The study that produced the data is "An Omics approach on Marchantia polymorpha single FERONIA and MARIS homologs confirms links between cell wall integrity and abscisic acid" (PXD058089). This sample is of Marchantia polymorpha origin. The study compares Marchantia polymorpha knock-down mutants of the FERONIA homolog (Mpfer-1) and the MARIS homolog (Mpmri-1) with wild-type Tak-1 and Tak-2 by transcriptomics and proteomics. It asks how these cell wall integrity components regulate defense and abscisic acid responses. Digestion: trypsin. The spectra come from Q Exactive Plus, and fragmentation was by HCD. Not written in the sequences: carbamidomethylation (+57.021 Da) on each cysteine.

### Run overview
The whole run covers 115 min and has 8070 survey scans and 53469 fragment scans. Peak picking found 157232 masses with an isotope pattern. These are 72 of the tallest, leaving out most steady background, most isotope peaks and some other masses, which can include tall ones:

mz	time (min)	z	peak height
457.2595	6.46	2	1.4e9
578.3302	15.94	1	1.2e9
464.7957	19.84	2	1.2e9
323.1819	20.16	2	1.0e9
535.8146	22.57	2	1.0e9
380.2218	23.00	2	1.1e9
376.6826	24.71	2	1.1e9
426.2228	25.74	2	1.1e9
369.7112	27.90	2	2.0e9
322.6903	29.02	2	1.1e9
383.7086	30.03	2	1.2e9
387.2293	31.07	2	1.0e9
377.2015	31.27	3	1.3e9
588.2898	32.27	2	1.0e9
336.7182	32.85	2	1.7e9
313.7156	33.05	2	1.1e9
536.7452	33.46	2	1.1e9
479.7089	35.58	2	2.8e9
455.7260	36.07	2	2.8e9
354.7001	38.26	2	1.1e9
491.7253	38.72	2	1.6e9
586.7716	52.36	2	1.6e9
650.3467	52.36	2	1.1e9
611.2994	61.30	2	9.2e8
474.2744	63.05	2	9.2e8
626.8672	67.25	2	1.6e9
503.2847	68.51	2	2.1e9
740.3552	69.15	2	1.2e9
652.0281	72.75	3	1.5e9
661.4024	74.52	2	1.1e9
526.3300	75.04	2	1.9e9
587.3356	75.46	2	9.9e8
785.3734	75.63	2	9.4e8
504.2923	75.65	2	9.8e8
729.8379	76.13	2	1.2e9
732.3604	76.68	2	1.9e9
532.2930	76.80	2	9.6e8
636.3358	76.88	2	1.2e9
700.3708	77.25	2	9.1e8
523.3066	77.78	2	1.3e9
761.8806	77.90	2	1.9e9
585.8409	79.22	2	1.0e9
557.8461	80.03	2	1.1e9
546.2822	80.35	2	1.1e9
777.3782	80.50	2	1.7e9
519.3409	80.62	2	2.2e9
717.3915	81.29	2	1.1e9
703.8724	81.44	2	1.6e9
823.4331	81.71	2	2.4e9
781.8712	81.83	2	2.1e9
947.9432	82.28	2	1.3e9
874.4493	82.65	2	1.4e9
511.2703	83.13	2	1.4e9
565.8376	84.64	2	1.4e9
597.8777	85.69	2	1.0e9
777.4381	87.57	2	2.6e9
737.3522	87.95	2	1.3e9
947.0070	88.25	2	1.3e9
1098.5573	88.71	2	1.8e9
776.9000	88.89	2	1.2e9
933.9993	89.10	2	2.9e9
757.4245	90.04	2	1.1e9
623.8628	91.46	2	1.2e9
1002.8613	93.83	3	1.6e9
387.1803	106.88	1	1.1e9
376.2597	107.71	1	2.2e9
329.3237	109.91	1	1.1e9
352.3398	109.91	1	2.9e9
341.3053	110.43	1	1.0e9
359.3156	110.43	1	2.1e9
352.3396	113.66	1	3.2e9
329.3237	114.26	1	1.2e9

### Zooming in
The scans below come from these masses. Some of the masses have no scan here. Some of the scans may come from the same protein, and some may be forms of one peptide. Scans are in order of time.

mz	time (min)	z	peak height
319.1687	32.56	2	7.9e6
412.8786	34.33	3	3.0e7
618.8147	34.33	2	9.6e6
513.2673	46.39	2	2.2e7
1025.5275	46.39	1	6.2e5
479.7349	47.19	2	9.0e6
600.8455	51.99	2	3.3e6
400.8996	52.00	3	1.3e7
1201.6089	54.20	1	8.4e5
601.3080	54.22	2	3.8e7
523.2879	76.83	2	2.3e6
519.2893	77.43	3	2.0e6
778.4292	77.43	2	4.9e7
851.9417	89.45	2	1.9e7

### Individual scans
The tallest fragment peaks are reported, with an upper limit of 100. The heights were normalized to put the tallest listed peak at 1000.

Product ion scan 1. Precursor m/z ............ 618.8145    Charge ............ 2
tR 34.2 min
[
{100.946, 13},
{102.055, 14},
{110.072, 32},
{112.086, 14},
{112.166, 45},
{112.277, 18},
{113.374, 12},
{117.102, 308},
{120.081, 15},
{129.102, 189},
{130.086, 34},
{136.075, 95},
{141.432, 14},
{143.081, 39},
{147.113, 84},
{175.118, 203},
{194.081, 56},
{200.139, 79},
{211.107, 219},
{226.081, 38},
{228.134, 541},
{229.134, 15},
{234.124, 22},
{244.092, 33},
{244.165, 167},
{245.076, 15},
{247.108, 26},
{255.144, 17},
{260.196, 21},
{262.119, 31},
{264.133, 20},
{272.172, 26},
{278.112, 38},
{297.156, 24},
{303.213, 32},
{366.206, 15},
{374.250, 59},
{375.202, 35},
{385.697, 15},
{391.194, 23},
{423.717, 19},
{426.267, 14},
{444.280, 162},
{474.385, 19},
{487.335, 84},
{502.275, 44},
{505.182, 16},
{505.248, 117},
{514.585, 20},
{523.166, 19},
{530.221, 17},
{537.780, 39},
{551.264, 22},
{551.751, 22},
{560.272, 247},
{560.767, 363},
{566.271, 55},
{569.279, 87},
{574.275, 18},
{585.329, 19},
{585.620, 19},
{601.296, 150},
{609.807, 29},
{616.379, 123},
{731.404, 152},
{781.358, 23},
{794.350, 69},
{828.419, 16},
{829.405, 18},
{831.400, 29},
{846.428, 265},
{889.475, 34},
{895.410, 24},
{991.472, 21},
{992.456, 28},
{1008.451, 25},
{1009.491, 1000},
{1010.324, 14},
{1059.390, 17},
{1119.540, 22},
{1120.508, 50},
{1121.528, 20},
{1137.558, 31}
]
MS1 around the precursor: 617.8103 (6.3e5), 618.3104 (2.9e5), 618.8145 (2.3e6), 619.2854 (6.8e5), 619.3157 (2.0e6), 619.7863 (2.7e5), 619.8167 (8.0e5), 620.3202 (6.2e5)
Peptide: VQYDDELAKR
How sure: 0.99
From: Aminopeptidase (MARPO_0015s0138, A0A2R6XGU4)
Fragment matches: 1009.491 y8; 228.134 b2; 560.767 y9-NH3 2+; 846.428 y7; 560.272 y9-H2O 2+; 211.107 b2-NH3; 175.118 y1; 731.404 y6; 616.379 y5; 505.248 y8 2+; 136.075 immonium Y; 569.279 y9 2+; 487.335 y4; 200.139 a2; 374.250 y3; 1120.508 y9-NH3; 303.213 y2; 1137.558 y9; 609.807 precursor-H2O 2+; 992.456 y8-NH3; 391.194 b3; 1119.540 y9-H2O; 991.472 y8-H2O; 423.717 y7 2+; 523.166 int(YDDE); 829.405 y7-NH3; 828.419 y7-H2O; 366.206 y6 2+; 245.076 int(DE); 112.086 immonium R-NH3; 102.055 immonium E

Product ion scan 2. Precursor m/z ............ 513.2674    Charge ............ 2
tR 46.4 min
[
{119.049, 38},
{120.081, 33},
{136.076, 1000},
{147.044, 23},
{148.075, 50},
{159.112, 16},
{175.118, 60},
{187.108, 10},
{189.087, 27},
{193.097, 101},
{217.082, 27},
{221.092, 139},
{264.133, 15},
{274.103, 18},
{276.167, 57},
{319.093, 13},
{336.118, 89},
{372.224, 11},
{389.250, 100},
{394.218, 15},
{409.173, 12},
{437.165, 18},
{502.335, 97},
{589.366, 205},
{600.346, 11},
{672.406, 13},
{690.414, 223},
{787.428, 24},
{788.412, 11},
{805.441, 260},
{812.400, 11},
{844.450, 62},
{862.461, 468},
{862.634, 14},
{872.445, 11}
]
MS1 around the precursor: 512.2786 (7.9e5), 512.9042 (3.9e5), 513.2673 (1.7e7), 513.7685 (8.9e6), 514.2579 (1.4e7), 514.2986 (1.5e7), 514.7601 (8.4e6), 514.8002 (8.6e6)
Peptide: YGDTSLITR
How sure: 0.99
From: Aminopeptidase (MARPO_0015s0138, A0A2R6XGU4)
Fragment matches: 136.076 immonium Y; 862.461 y8; 805.441 y7; 690.414 y6; 589.366 y5; 221.092 b2; 193.097 a2; 389.250 y3; 502.335 y4; 336.118 b3; 844.450 y8-H2O; 175.118 y1; 276.167 y2; 217.082 int(DT); 189.087 int(TS); 787.428 y7-H2O; 437.165 b4; 274.103 int(GDT); 394.218 y7-H2O 2+; 672.406 y6-H2O; 409.173 a4; 372.224 y3-NH3; 788.412 y7-NH3

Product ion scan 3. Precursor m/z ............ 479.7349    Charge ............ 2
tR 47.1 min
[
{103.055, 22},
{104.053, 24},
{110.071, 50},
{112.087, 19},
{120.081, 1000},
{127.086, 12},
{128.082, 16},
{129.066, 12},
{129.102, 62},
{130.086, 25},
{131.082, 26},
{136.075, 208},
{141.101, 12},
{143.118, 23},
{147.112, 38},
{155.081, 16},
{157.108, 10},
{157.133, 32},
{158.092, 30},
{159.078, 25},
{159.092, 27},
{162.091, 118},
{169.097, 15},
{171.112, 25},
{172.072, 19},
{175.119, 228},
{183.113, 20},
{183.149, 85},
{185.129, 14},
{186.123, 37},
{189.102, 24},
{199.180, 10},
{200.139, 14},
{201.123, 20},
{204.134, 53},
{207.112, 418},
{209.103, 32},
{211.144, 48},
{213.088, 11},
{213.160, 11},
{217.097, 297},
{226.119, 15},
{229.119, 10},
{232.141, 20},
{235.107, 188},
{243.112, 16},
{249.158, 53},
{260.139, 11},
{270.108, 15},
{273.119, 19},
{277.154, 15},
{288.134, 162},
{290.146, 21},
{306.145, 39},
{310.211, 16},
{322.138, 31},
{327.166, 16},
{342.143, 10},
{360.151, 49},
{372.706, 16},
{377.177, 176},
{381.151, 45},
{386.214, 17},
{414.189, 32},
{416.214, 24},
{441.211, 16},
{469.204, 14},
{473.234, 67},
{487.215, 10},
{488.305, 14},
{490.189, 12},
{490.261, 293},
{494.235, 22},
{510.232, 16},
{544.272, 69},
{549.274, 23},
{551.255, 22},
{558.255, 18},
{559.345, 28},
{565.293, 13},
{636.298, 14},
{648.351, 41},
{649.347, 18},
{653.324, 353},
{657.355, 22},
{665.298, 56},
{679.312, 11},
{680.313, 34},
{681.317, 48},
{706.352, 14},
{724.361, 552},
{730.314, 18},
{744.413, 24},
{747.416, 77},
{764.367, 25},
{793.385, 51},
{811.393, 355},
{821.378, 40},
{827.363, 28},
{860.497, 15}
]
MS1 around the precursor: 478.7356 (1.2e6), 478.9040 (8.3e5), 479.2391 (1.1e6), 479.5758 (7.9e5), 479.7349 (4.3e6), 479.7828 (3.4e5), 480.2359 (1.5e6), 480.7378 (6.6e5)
Peptide: FSAYLSDR
How sure: 0.99
From: Aminopeptidase (MARPO_0015s0138, A0A2R6XGU4)
Fragment matches: 120.081 immonium F; 724.361 y6; 207.112 a2; 811.393 y7; 653.324 y5; 217.097 b2-H2O; 490.261 y4; 175.119 y1; 136.075 immonium Y; 235.107 b2; 377.177 y3; 288.134 b3-H2O; 473.234 y4-NH3; 249.158 int(YL-CO); 793.385 y7-H2O; 360.151 y3-NH3; 306.145 b3; 322.138 int(SAY); 158.092 y1-NH3; 131.082 int(SA-CO); 159.078 int(SA); 290.146 y2; 201.123 int(LS); 183.113 int(LS-H2O); 273.119 y2-NH3; 112.087 immonium R-NH3; 327.166 y5 2+; 441.211 a4; 277.154 int(YL); 469.204 b4; 706.352 y6-H2O; 636.298 y5-NH3; 157.108 y1-H2O

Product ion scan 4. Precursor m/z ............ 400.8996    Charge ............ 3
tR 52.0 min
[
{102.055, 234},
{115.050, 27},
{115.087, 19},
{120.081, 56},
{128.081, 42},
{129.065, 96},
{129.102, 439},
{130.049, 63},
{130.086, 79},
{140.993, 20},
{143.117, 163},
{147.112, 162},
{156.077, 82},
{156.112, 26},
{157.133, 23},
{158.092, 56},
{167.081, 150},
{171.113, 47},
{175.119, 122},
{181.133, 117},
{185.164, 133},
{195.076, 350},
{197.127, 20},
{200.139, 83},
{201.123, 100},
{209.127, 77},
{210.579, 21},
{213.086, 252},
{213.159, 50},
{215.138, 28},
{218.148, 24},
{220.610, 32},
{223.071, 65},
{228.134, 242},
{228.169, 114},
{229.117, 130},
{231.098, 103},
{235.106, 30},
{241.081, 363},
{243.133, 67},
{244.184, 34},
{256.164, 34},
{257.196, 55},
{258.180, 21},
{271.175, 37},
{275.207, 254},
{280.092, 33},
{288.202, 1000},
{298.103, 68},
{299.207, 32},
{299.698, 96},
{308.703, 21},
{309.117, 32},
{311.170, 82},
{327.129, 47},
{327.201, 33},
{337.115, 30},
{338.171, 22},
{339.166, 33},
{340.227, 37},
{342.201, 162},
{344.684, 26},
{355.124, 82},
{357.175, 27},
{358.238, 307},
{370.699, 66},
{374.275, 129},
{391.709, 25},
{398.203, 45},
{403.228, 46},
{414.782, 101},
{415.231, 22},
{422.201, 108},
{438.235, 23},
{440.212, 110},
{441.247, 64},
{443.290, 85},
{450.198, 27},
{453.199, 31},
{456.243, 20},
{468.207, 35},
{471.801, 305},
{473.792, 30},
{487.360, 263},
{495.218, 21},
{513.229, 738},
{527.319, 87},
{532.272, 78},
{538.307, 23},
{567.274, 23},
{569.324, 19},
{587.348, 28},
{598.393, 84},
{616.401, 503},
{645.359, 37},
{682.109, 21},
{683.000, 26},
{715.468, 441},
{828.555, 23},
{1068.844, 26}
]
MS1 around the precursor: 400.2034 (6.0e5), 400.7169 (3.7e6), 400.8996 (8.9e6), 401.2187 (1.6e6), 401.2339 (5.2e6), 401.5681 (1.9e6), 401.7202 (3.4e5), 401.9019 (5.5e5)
Peptide: EEGGIVELVKK
How sure: 0.99
From: Aminopeptidase (MARPO_0015s0138, A0A2R6XGU4)
Fragment matches: 616.401 y5; 715.468 y6; 129.102 y1-H2O; 241.081 b2-H2O; 358.238 y6 2+; 471.801 y9 2+; 487.360 y4; 275.207 y2; 228.134 int(GGI); 102.055 a1; 147.112 y1; 342.201 int(IVE); 374.275 y3; 231.098 a2; 414.782 y7 2+; 299.698 y5-H2O 2+; 527.319 y10-H2O 2+; 443.290 y8 2+; 598.393 y5-H2O; 355.124 b4-H2O; 130.086 y1-NH3; 298.103 b3-H2O; 257.196 y2-H2O; 468.207 b5-H2O; 244.184 y4 2+; 327.201 int(GGIV); 357.175 int(EGGI); 828.555 y7; 567.274 b6-H2O; 258.180 y2-NH3; 308.703 y5 2+

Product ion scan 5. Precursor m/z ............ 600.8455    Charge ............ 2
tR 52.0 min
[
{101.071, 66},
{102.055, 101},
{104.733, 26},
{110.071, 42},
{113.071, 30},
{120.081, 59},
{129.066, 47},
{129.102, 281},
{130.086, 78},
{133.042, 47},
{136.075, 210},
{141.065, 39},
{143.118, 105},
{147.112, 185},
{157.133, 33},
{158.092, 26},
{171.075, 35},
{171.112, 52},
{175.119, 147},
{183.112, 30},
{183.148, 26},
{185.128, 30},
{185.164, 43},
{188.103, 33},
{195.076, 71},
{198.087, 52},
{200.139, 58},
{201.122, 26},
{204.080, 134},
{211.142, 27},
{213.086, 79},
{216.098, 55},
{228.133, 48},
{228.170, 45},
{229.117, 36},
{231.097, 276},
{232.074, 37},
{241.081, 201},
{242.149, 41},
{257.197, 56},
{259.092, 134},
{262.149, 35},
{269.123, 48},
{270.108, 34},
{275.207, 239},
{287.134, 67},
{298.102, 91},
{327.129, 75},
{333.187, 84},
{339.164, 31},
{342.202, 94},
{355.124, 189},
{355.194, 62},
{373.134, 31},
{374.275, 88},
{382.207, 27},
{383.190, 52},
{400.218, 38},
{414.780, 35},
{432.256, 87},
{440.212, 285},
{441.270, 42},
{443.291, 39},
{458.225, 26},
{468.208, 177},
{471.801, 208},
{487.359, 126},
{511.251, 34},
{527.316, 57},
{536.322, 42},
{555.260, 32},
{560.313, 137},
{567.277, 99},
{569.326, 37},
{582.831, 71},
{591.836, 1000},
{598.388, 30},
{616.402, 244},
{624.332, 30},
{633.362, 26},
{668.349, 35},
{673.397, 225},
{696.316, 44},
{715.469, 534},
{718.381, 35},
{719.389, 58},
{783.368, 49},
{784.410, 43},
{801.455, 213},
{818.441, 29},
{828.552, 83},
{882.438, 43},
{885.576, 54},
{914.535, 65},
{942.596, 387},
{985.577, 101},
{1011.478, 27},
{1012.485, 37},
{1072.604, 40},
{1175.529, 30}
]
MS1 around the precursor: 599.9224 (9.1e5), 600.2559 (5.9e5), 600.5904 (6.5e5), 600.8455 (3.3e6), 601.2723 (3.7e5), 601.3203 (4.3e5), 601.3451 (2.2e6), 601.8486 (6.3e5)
Same neutral mass as scan 4, in a different charge state and at about the same time. Recurring here: scan 4's y3, y4, y5, y6, y7, y7 2+, y8 2+ and y9 2+.
Peptide: EEGGIVELVKK
How sure: 0.99
From: Aminopeptidase (MARPO_0015s0138, A0A2R6XGU4)
Fragment matches: 591.836 precursor-H2O 2+; 715.469 y6; 942.596 y9; 129.102 y1-H2O; 231.097 a2; 616.402 y5; 275.207 y2; 471.801 y9 2+; 241.081 b2-H2O; 355.124 b4-H2O; 147.112 y1; 468.208 b5-H2O; 259.092 b2; 487.359 y4; 143.118 int(GI-CO); 102.055 a1; 567.277 b6-H2O; 342.202 int(IVE); 298.102 b3-H2O; 374.275 y3; 828.552 y7; 130.086 y1-NH3; 527.316 y10-H2O 2+; 257.197 y2-H2O; 885.576 y8; 171.112 int(GI); 228.133 int(GGI); 228.170 int(VK); 696.316 b7-H2O; 536.322 y10 2+; 441.270 int(VELV); 443.291 y8 2+; 229.117 int(VE); 414.780 y7 2+; 373.134 b4; 598.388 y5-H2O; 201.122 int(VE-CO)

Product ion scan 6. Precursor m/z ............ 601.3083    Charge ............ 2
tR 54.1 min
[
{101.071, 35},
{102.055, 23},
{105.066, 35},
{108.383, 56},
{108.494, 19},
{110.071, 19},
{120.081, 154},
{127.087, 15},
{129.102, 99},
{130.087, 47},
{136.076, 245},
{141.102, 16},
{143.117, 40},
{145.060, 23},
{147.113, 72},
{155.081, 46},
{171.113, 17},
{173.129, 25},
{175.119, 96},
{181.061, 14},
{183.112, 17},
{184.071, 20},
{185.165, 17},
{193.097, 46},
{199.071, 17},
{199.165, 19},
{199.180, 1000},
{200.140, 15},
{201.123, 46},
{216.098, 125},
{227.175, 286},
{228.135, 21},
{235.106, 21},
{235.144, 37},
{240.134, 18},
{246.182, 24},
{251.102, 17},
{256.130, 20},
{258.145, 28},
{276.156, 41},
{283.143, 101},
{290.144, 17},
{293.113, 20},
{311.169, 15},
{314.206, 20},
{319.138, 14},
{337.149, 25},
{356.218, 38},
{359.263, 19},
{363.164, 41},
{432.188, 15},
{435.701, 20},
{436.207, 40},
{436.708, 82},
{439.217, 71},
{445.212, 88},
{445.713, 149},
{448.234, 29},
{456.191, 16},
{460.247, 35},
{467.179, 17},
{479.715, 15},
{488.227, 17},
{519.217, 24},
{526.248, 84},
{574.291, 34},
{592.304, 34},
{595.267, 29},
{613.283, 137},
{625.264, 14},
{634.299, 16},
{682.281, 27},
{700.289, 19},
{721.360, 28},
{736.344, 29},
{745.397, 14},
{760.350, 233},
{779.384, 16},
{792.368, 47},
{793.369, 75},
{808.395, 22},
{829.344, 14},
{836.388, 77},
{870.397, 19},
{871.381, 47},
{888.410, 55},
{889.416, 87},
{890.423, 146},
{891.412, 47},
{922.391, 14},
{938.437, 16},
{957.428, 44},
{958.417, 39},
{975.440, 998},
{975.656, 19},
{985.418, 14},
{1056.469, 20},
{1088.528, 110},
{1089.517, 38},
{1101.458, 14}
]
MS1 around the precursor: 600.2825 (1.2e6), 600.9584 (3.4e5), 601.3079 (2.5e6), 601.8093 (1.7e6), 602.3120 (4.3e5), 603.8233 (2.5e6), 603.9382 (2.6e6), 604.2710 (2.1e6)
Peptide: IISQFSSYEK
How sure: 0.99
From: Aminopeptidase (MARPO_0015s0138, A0A2R6XGU4)
Fragment matches: 199.180 a2; 975.440 y8; 227.175 b2; 136.076 immonium Y; 760.350 y6; 120.081 immonium F; 613.283 y5; 216.098 int(SQ); 1088.528 y9; 129.102 y1-H2O; 526.248 y4; 147.113 y1; 439.217 y3; 888.410 y7; 130.087 y1-NH3; 871.381 y7-NH3; 201.123 int(IS); 957.428 y8-H2O; 363.164 int(SQF); 276.156 y2; 958.417 y8-NH3; 101.071 immonium Q; 592.304 precursor-H2O 2+; 595.267 y5-H2O; 258.145 y2-H2O; 173.129 int(IS-CO); 102.055 immonium E; 235.106 int(FS); 314.206 b3; 293.113 int(YE); 435.701 y7-H2O 2+; 870.397 y7-H2O; 488.227 y8 2+; 467.179 int(SSYE); 251.102 int(SY); 183.112 int(IS-H2O); 479.715 y8-NH3 2+

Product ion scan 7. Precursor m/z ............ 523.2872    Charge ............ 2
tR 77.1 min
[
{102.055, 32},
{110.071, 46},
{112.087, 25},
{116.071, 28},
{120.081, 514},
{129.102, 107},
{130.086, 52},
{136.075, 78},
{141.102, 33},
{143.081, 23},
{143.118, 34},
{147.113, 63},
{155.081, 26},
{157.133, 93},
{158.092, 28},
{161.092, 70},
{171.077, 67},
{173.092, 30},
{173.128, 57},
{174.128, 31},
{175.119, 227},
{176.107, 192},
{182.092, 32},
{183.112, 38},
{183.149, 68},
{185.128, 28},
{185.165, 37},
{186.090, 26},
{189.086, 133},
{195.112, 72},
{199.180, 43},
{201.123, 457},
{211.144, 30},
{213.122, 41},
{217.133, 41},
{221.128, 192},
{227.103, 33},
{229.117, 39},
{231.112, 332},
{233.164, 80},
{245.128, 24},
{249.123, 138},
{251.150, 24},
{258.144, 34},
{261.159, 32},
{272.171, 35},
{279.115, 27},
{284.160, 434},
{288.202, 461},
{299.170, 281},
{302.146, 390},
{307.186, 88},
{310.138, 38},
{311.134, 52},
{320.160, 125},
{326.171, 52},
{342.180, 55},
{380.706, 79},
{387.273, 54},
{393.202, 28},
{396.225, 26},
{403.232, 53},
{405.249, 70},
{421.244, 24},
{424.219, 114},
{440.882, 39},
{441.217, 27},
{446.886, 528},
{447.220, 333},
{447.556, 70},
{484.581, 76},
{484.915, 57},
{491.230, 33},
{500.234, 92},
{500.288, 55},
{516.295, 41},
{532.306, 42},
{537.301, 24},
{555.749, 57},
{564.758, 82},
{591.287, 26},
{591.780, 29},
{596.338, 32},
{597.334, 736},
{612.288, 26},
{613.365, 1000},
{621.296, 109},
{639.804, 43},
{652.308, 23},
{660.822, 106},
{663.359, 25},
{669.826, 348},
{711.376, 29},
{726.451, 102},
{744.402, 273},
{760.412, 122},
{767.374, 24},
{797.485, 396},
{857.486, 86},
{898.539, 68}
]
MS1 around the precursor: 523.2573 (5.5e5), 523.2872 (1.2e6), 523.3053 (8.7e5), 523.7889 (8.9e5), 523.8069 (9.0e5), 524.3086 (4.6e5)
Peptide: TSLFPPDIR
How sure: 0.99
From: Aminopeptidase (MARPO_0015s0138, A0A2R6XGU4)
Fragment matches: 597.334 y5; 120.081 immonium F; 288.202 y2; 284.160 b3-H2O; 299.170 y5 2+; 744.402 y6; 175.119 y1; 189.086 b2; 857.486 y7; 161.092 a2; 171.077 b2-H2O; 342.180 int(FPP); 403.232 y3; 326.171 int(PDI); 310.138 int(PPD); 158.092 y1-NH3; 112.087 immonium R-NH3

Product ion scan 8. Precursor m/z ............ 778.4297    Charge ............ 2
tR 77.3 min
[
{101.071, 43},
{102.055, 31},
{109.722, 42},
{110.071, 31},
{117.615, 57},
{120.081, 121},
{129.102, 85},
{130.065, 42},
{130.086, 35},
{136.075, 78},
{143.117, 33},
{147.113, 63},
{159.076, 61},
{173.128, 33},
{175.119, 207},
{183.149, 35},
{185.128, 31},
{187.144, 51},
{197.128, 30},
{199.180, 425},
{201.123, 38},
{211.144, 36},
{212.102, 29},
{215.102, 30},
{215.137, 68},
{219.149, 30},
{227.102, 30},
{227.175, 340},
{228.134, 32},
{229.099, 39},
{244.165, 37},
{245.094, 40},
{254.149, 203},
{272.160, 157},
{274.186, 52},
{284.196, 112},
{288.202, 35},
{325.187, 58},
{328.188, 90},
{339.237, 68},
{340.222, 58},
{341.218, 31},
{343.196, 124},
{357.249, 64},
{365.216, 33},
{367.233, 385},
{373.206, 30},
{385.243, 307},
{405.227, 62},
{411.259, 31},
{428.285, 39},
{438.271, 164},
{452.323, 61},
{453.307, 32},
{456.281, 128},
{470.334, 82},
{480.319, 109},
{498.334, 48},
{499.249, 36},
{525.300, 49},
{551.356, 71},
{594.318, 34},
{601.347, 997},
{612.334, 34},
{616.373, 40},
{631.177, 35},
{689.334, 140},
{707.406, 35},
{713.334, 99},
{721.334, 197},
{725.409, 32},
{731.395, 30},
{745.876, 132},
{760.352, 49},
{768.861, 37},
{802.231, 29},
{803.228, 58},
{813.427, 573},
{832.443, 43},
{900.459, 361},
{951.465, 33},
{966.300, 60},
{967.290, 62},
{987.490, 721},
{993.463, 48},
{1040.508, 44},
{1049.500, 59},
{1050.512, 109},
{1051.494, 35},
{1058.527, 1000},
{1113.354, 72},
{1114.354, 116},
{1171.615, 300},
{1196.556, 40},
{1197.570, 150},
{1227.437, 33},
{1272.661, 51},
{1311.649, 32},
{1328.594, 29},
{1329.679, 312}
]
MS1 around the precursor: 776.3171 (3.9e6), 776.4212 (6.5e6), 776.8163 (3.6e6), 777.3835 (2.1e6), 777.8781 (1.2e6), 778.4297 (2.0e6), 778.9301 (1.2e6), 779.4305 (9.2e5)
Peptide: ILGTIASSPDPVMVR
How sure: 0.99
From: Aminopeptidase (MARPO_0015s0138, A0A2R6XGU4)
Fragment matches: 1058.527 y10; 601.347 y5; 987.490 y9; 813.427 y7; 199.180 a2; 367.233 b4-H2O; 900.459 y8; 227.175 b2; 1329.679 y13; 385.243 b4; 1171.615 y11; 175.119 y1; 254.149 int(LGT-H2O); 272.160 int(LGT); 343.196 int(GTIA); 284.196 b3; 480.319 b5-H2O; 551.356 b6-H2O; 215.137 int(TI); 357.249 a4; 405.227 y3; 159.076 int(GT); 274.186 y2; 187.144 int(TI-CO); 1272.661 y12; 1040.508 y10-H2O; 185.128 int(IA); 373.206 int(TIAS); 197.128 int(PV)

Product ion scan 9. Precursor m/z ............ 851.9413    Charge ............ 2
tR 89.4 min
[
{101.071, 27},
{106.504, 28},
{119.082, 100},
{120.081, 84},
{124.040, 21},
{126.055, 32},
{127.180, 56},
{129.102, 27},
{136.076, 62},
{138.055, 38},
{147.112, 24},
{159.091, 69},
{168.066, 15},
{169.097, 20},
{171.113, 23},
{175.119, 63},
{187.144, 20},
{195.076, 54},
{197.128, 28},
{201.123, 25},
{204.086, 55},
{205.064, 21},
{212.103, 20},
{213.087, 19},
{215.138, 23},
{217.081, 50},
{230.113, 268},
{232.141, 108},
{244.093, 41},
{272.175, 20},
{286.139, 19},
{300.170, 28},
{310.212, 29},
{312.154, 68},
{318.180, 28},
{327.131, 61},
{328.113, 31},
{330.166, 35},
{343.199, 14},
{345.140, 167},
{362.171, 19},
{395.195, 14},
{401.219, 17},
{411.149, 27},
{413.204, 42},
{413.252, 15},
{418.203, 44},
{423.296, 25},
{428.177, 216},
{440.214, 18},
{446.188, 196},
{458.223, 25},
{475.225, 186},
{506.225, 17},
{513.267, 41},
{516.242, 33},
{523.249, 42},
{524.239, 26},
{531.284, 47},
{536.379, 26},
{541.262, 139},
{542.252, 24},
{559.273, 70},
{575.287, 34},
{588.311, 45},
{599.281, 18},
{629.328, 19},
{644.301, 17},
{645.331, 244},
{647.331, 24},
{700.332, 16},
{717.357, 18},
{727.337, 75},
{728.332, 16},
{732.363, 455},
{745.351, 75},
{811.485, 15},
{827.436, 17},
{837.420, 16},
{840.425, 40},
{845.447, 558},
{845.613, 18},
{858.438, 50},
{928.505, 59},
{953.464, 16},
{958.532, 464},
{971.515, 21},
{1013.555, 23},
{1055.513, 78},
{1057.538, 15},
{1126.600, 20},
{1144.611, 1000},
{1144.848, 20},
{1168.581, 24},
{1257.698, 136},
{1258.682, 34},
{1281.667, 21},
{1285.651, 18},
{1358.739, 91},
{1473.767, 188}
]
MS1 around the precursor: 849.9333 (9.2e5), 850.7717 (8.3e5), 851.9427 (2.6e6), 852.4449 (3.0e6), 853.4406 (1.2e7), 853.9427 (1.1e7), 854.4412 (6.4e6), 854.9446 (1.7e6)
Peptide: TQDTIWILSGIGGEGR
How sure: 0.99
From: Aminopeptidase (MARPO_0015s0138, A0A2R6XGU4)
Fragment matches: 1144.611 y11; 845.447 y9; 958.532 y10; 732.363 y8; 230.113 b2; 645.331 y7; 428.177 b4-H2O; 446.188 b4; 1473.767 y14; 475.225 y5; 345.140 b3; 541.262 b5-H2O; 1257.698 y12; 232.141 y2; 1358.739 y13; 727.337 b6-H2O; 745.351 b6; 559.273 b5; 159.091 immonium W; 312.154 int(DTI-H2O); 175.119 y1; 327.131 b3-H2O; 858.438 b7; 217.081 int(DT); 588.311 y6; 418.203 y4; 244.093 int(QD); 840.425 b7-H2O; 330.166 int(DTI); 516.242 int(DTIW); 328.113 b3-NH3; 197.128 int(TI-H2O); 300.170 int(IW); 101.071 immonium Q; 458.223 int(QDTI); 201.123 int(LS); 171.113 int(GI); 215.138 int(TI); 971.515 b8; 272.175 int(IW-CO); 1126.600 y11-H2O; 212.103 b2-H2O; 187.144 int(TI-CO); 213.087 b2-NH3; 717.357 a6; 401.219 int(TIW); 827.436 y9-H2O; 728.332 b6-NH3; 413.252 int(IWI)

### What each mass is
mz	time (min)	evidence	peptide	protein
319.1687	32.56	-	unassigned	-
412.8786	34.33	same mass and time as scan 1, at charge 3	VQYDDELAKR	Aminopeptidase (A0A2R6XGU4)
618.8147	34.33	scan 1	VQYDDELAKR	Aminopeptidase (A0A2R6XGU4)
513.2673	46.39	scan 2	YGDTSLITR	Aminopeptidase (A0A2R6XGU4)
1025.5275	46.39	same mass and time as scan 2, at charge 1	YGDTSLITR	Aminopeptidase (A0A2R6XGU4)
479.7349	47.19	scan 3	FSAYLSDR	Aminopeptidase (A0A2R6XGU4)
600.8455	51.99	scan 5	EEGGIVELVKK	Aminopeptidase (A0A2R6XGU4)
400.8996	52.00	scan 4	EEGGIVELVKK	Aminopeptidase (A0A2R6XGU4)
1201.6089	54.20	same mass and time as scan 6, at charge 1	IISQFSSYEK	Aminopeptidase (A0A2R6XGU4)
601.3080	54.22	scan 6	IISQFSSYEK	Aminopeptidase (A0A2R6XGU4)
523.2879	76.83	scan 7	TSLFPPDIR	Aminopeptidase (A0A2R6XGU4)
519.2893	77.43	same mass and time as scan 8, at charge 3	ILGTIASSPDPVMVR	Aminopeptidase (A0A2R6XGU4)
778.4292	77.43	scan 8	ILGTIASSPDPVMVR	Aminopeptidase (A0A2R6XGU4)
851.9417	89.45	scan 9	TQDTIWILSGIGGEGR	Aminopeptidase (A0A2R6XGU4)

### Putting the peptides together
- Scans 1, 2, 3, 4, 5, 6, 7, 8 and 9: 8 peptides of Aminopeptidase (MARPO_0015s0138, A0A2R6XGU4). These scans cover residues 593-602, 733-740, 742-750, 788-802, 815-830, 848-856, 861-870 and 909-919 of its 925 residues.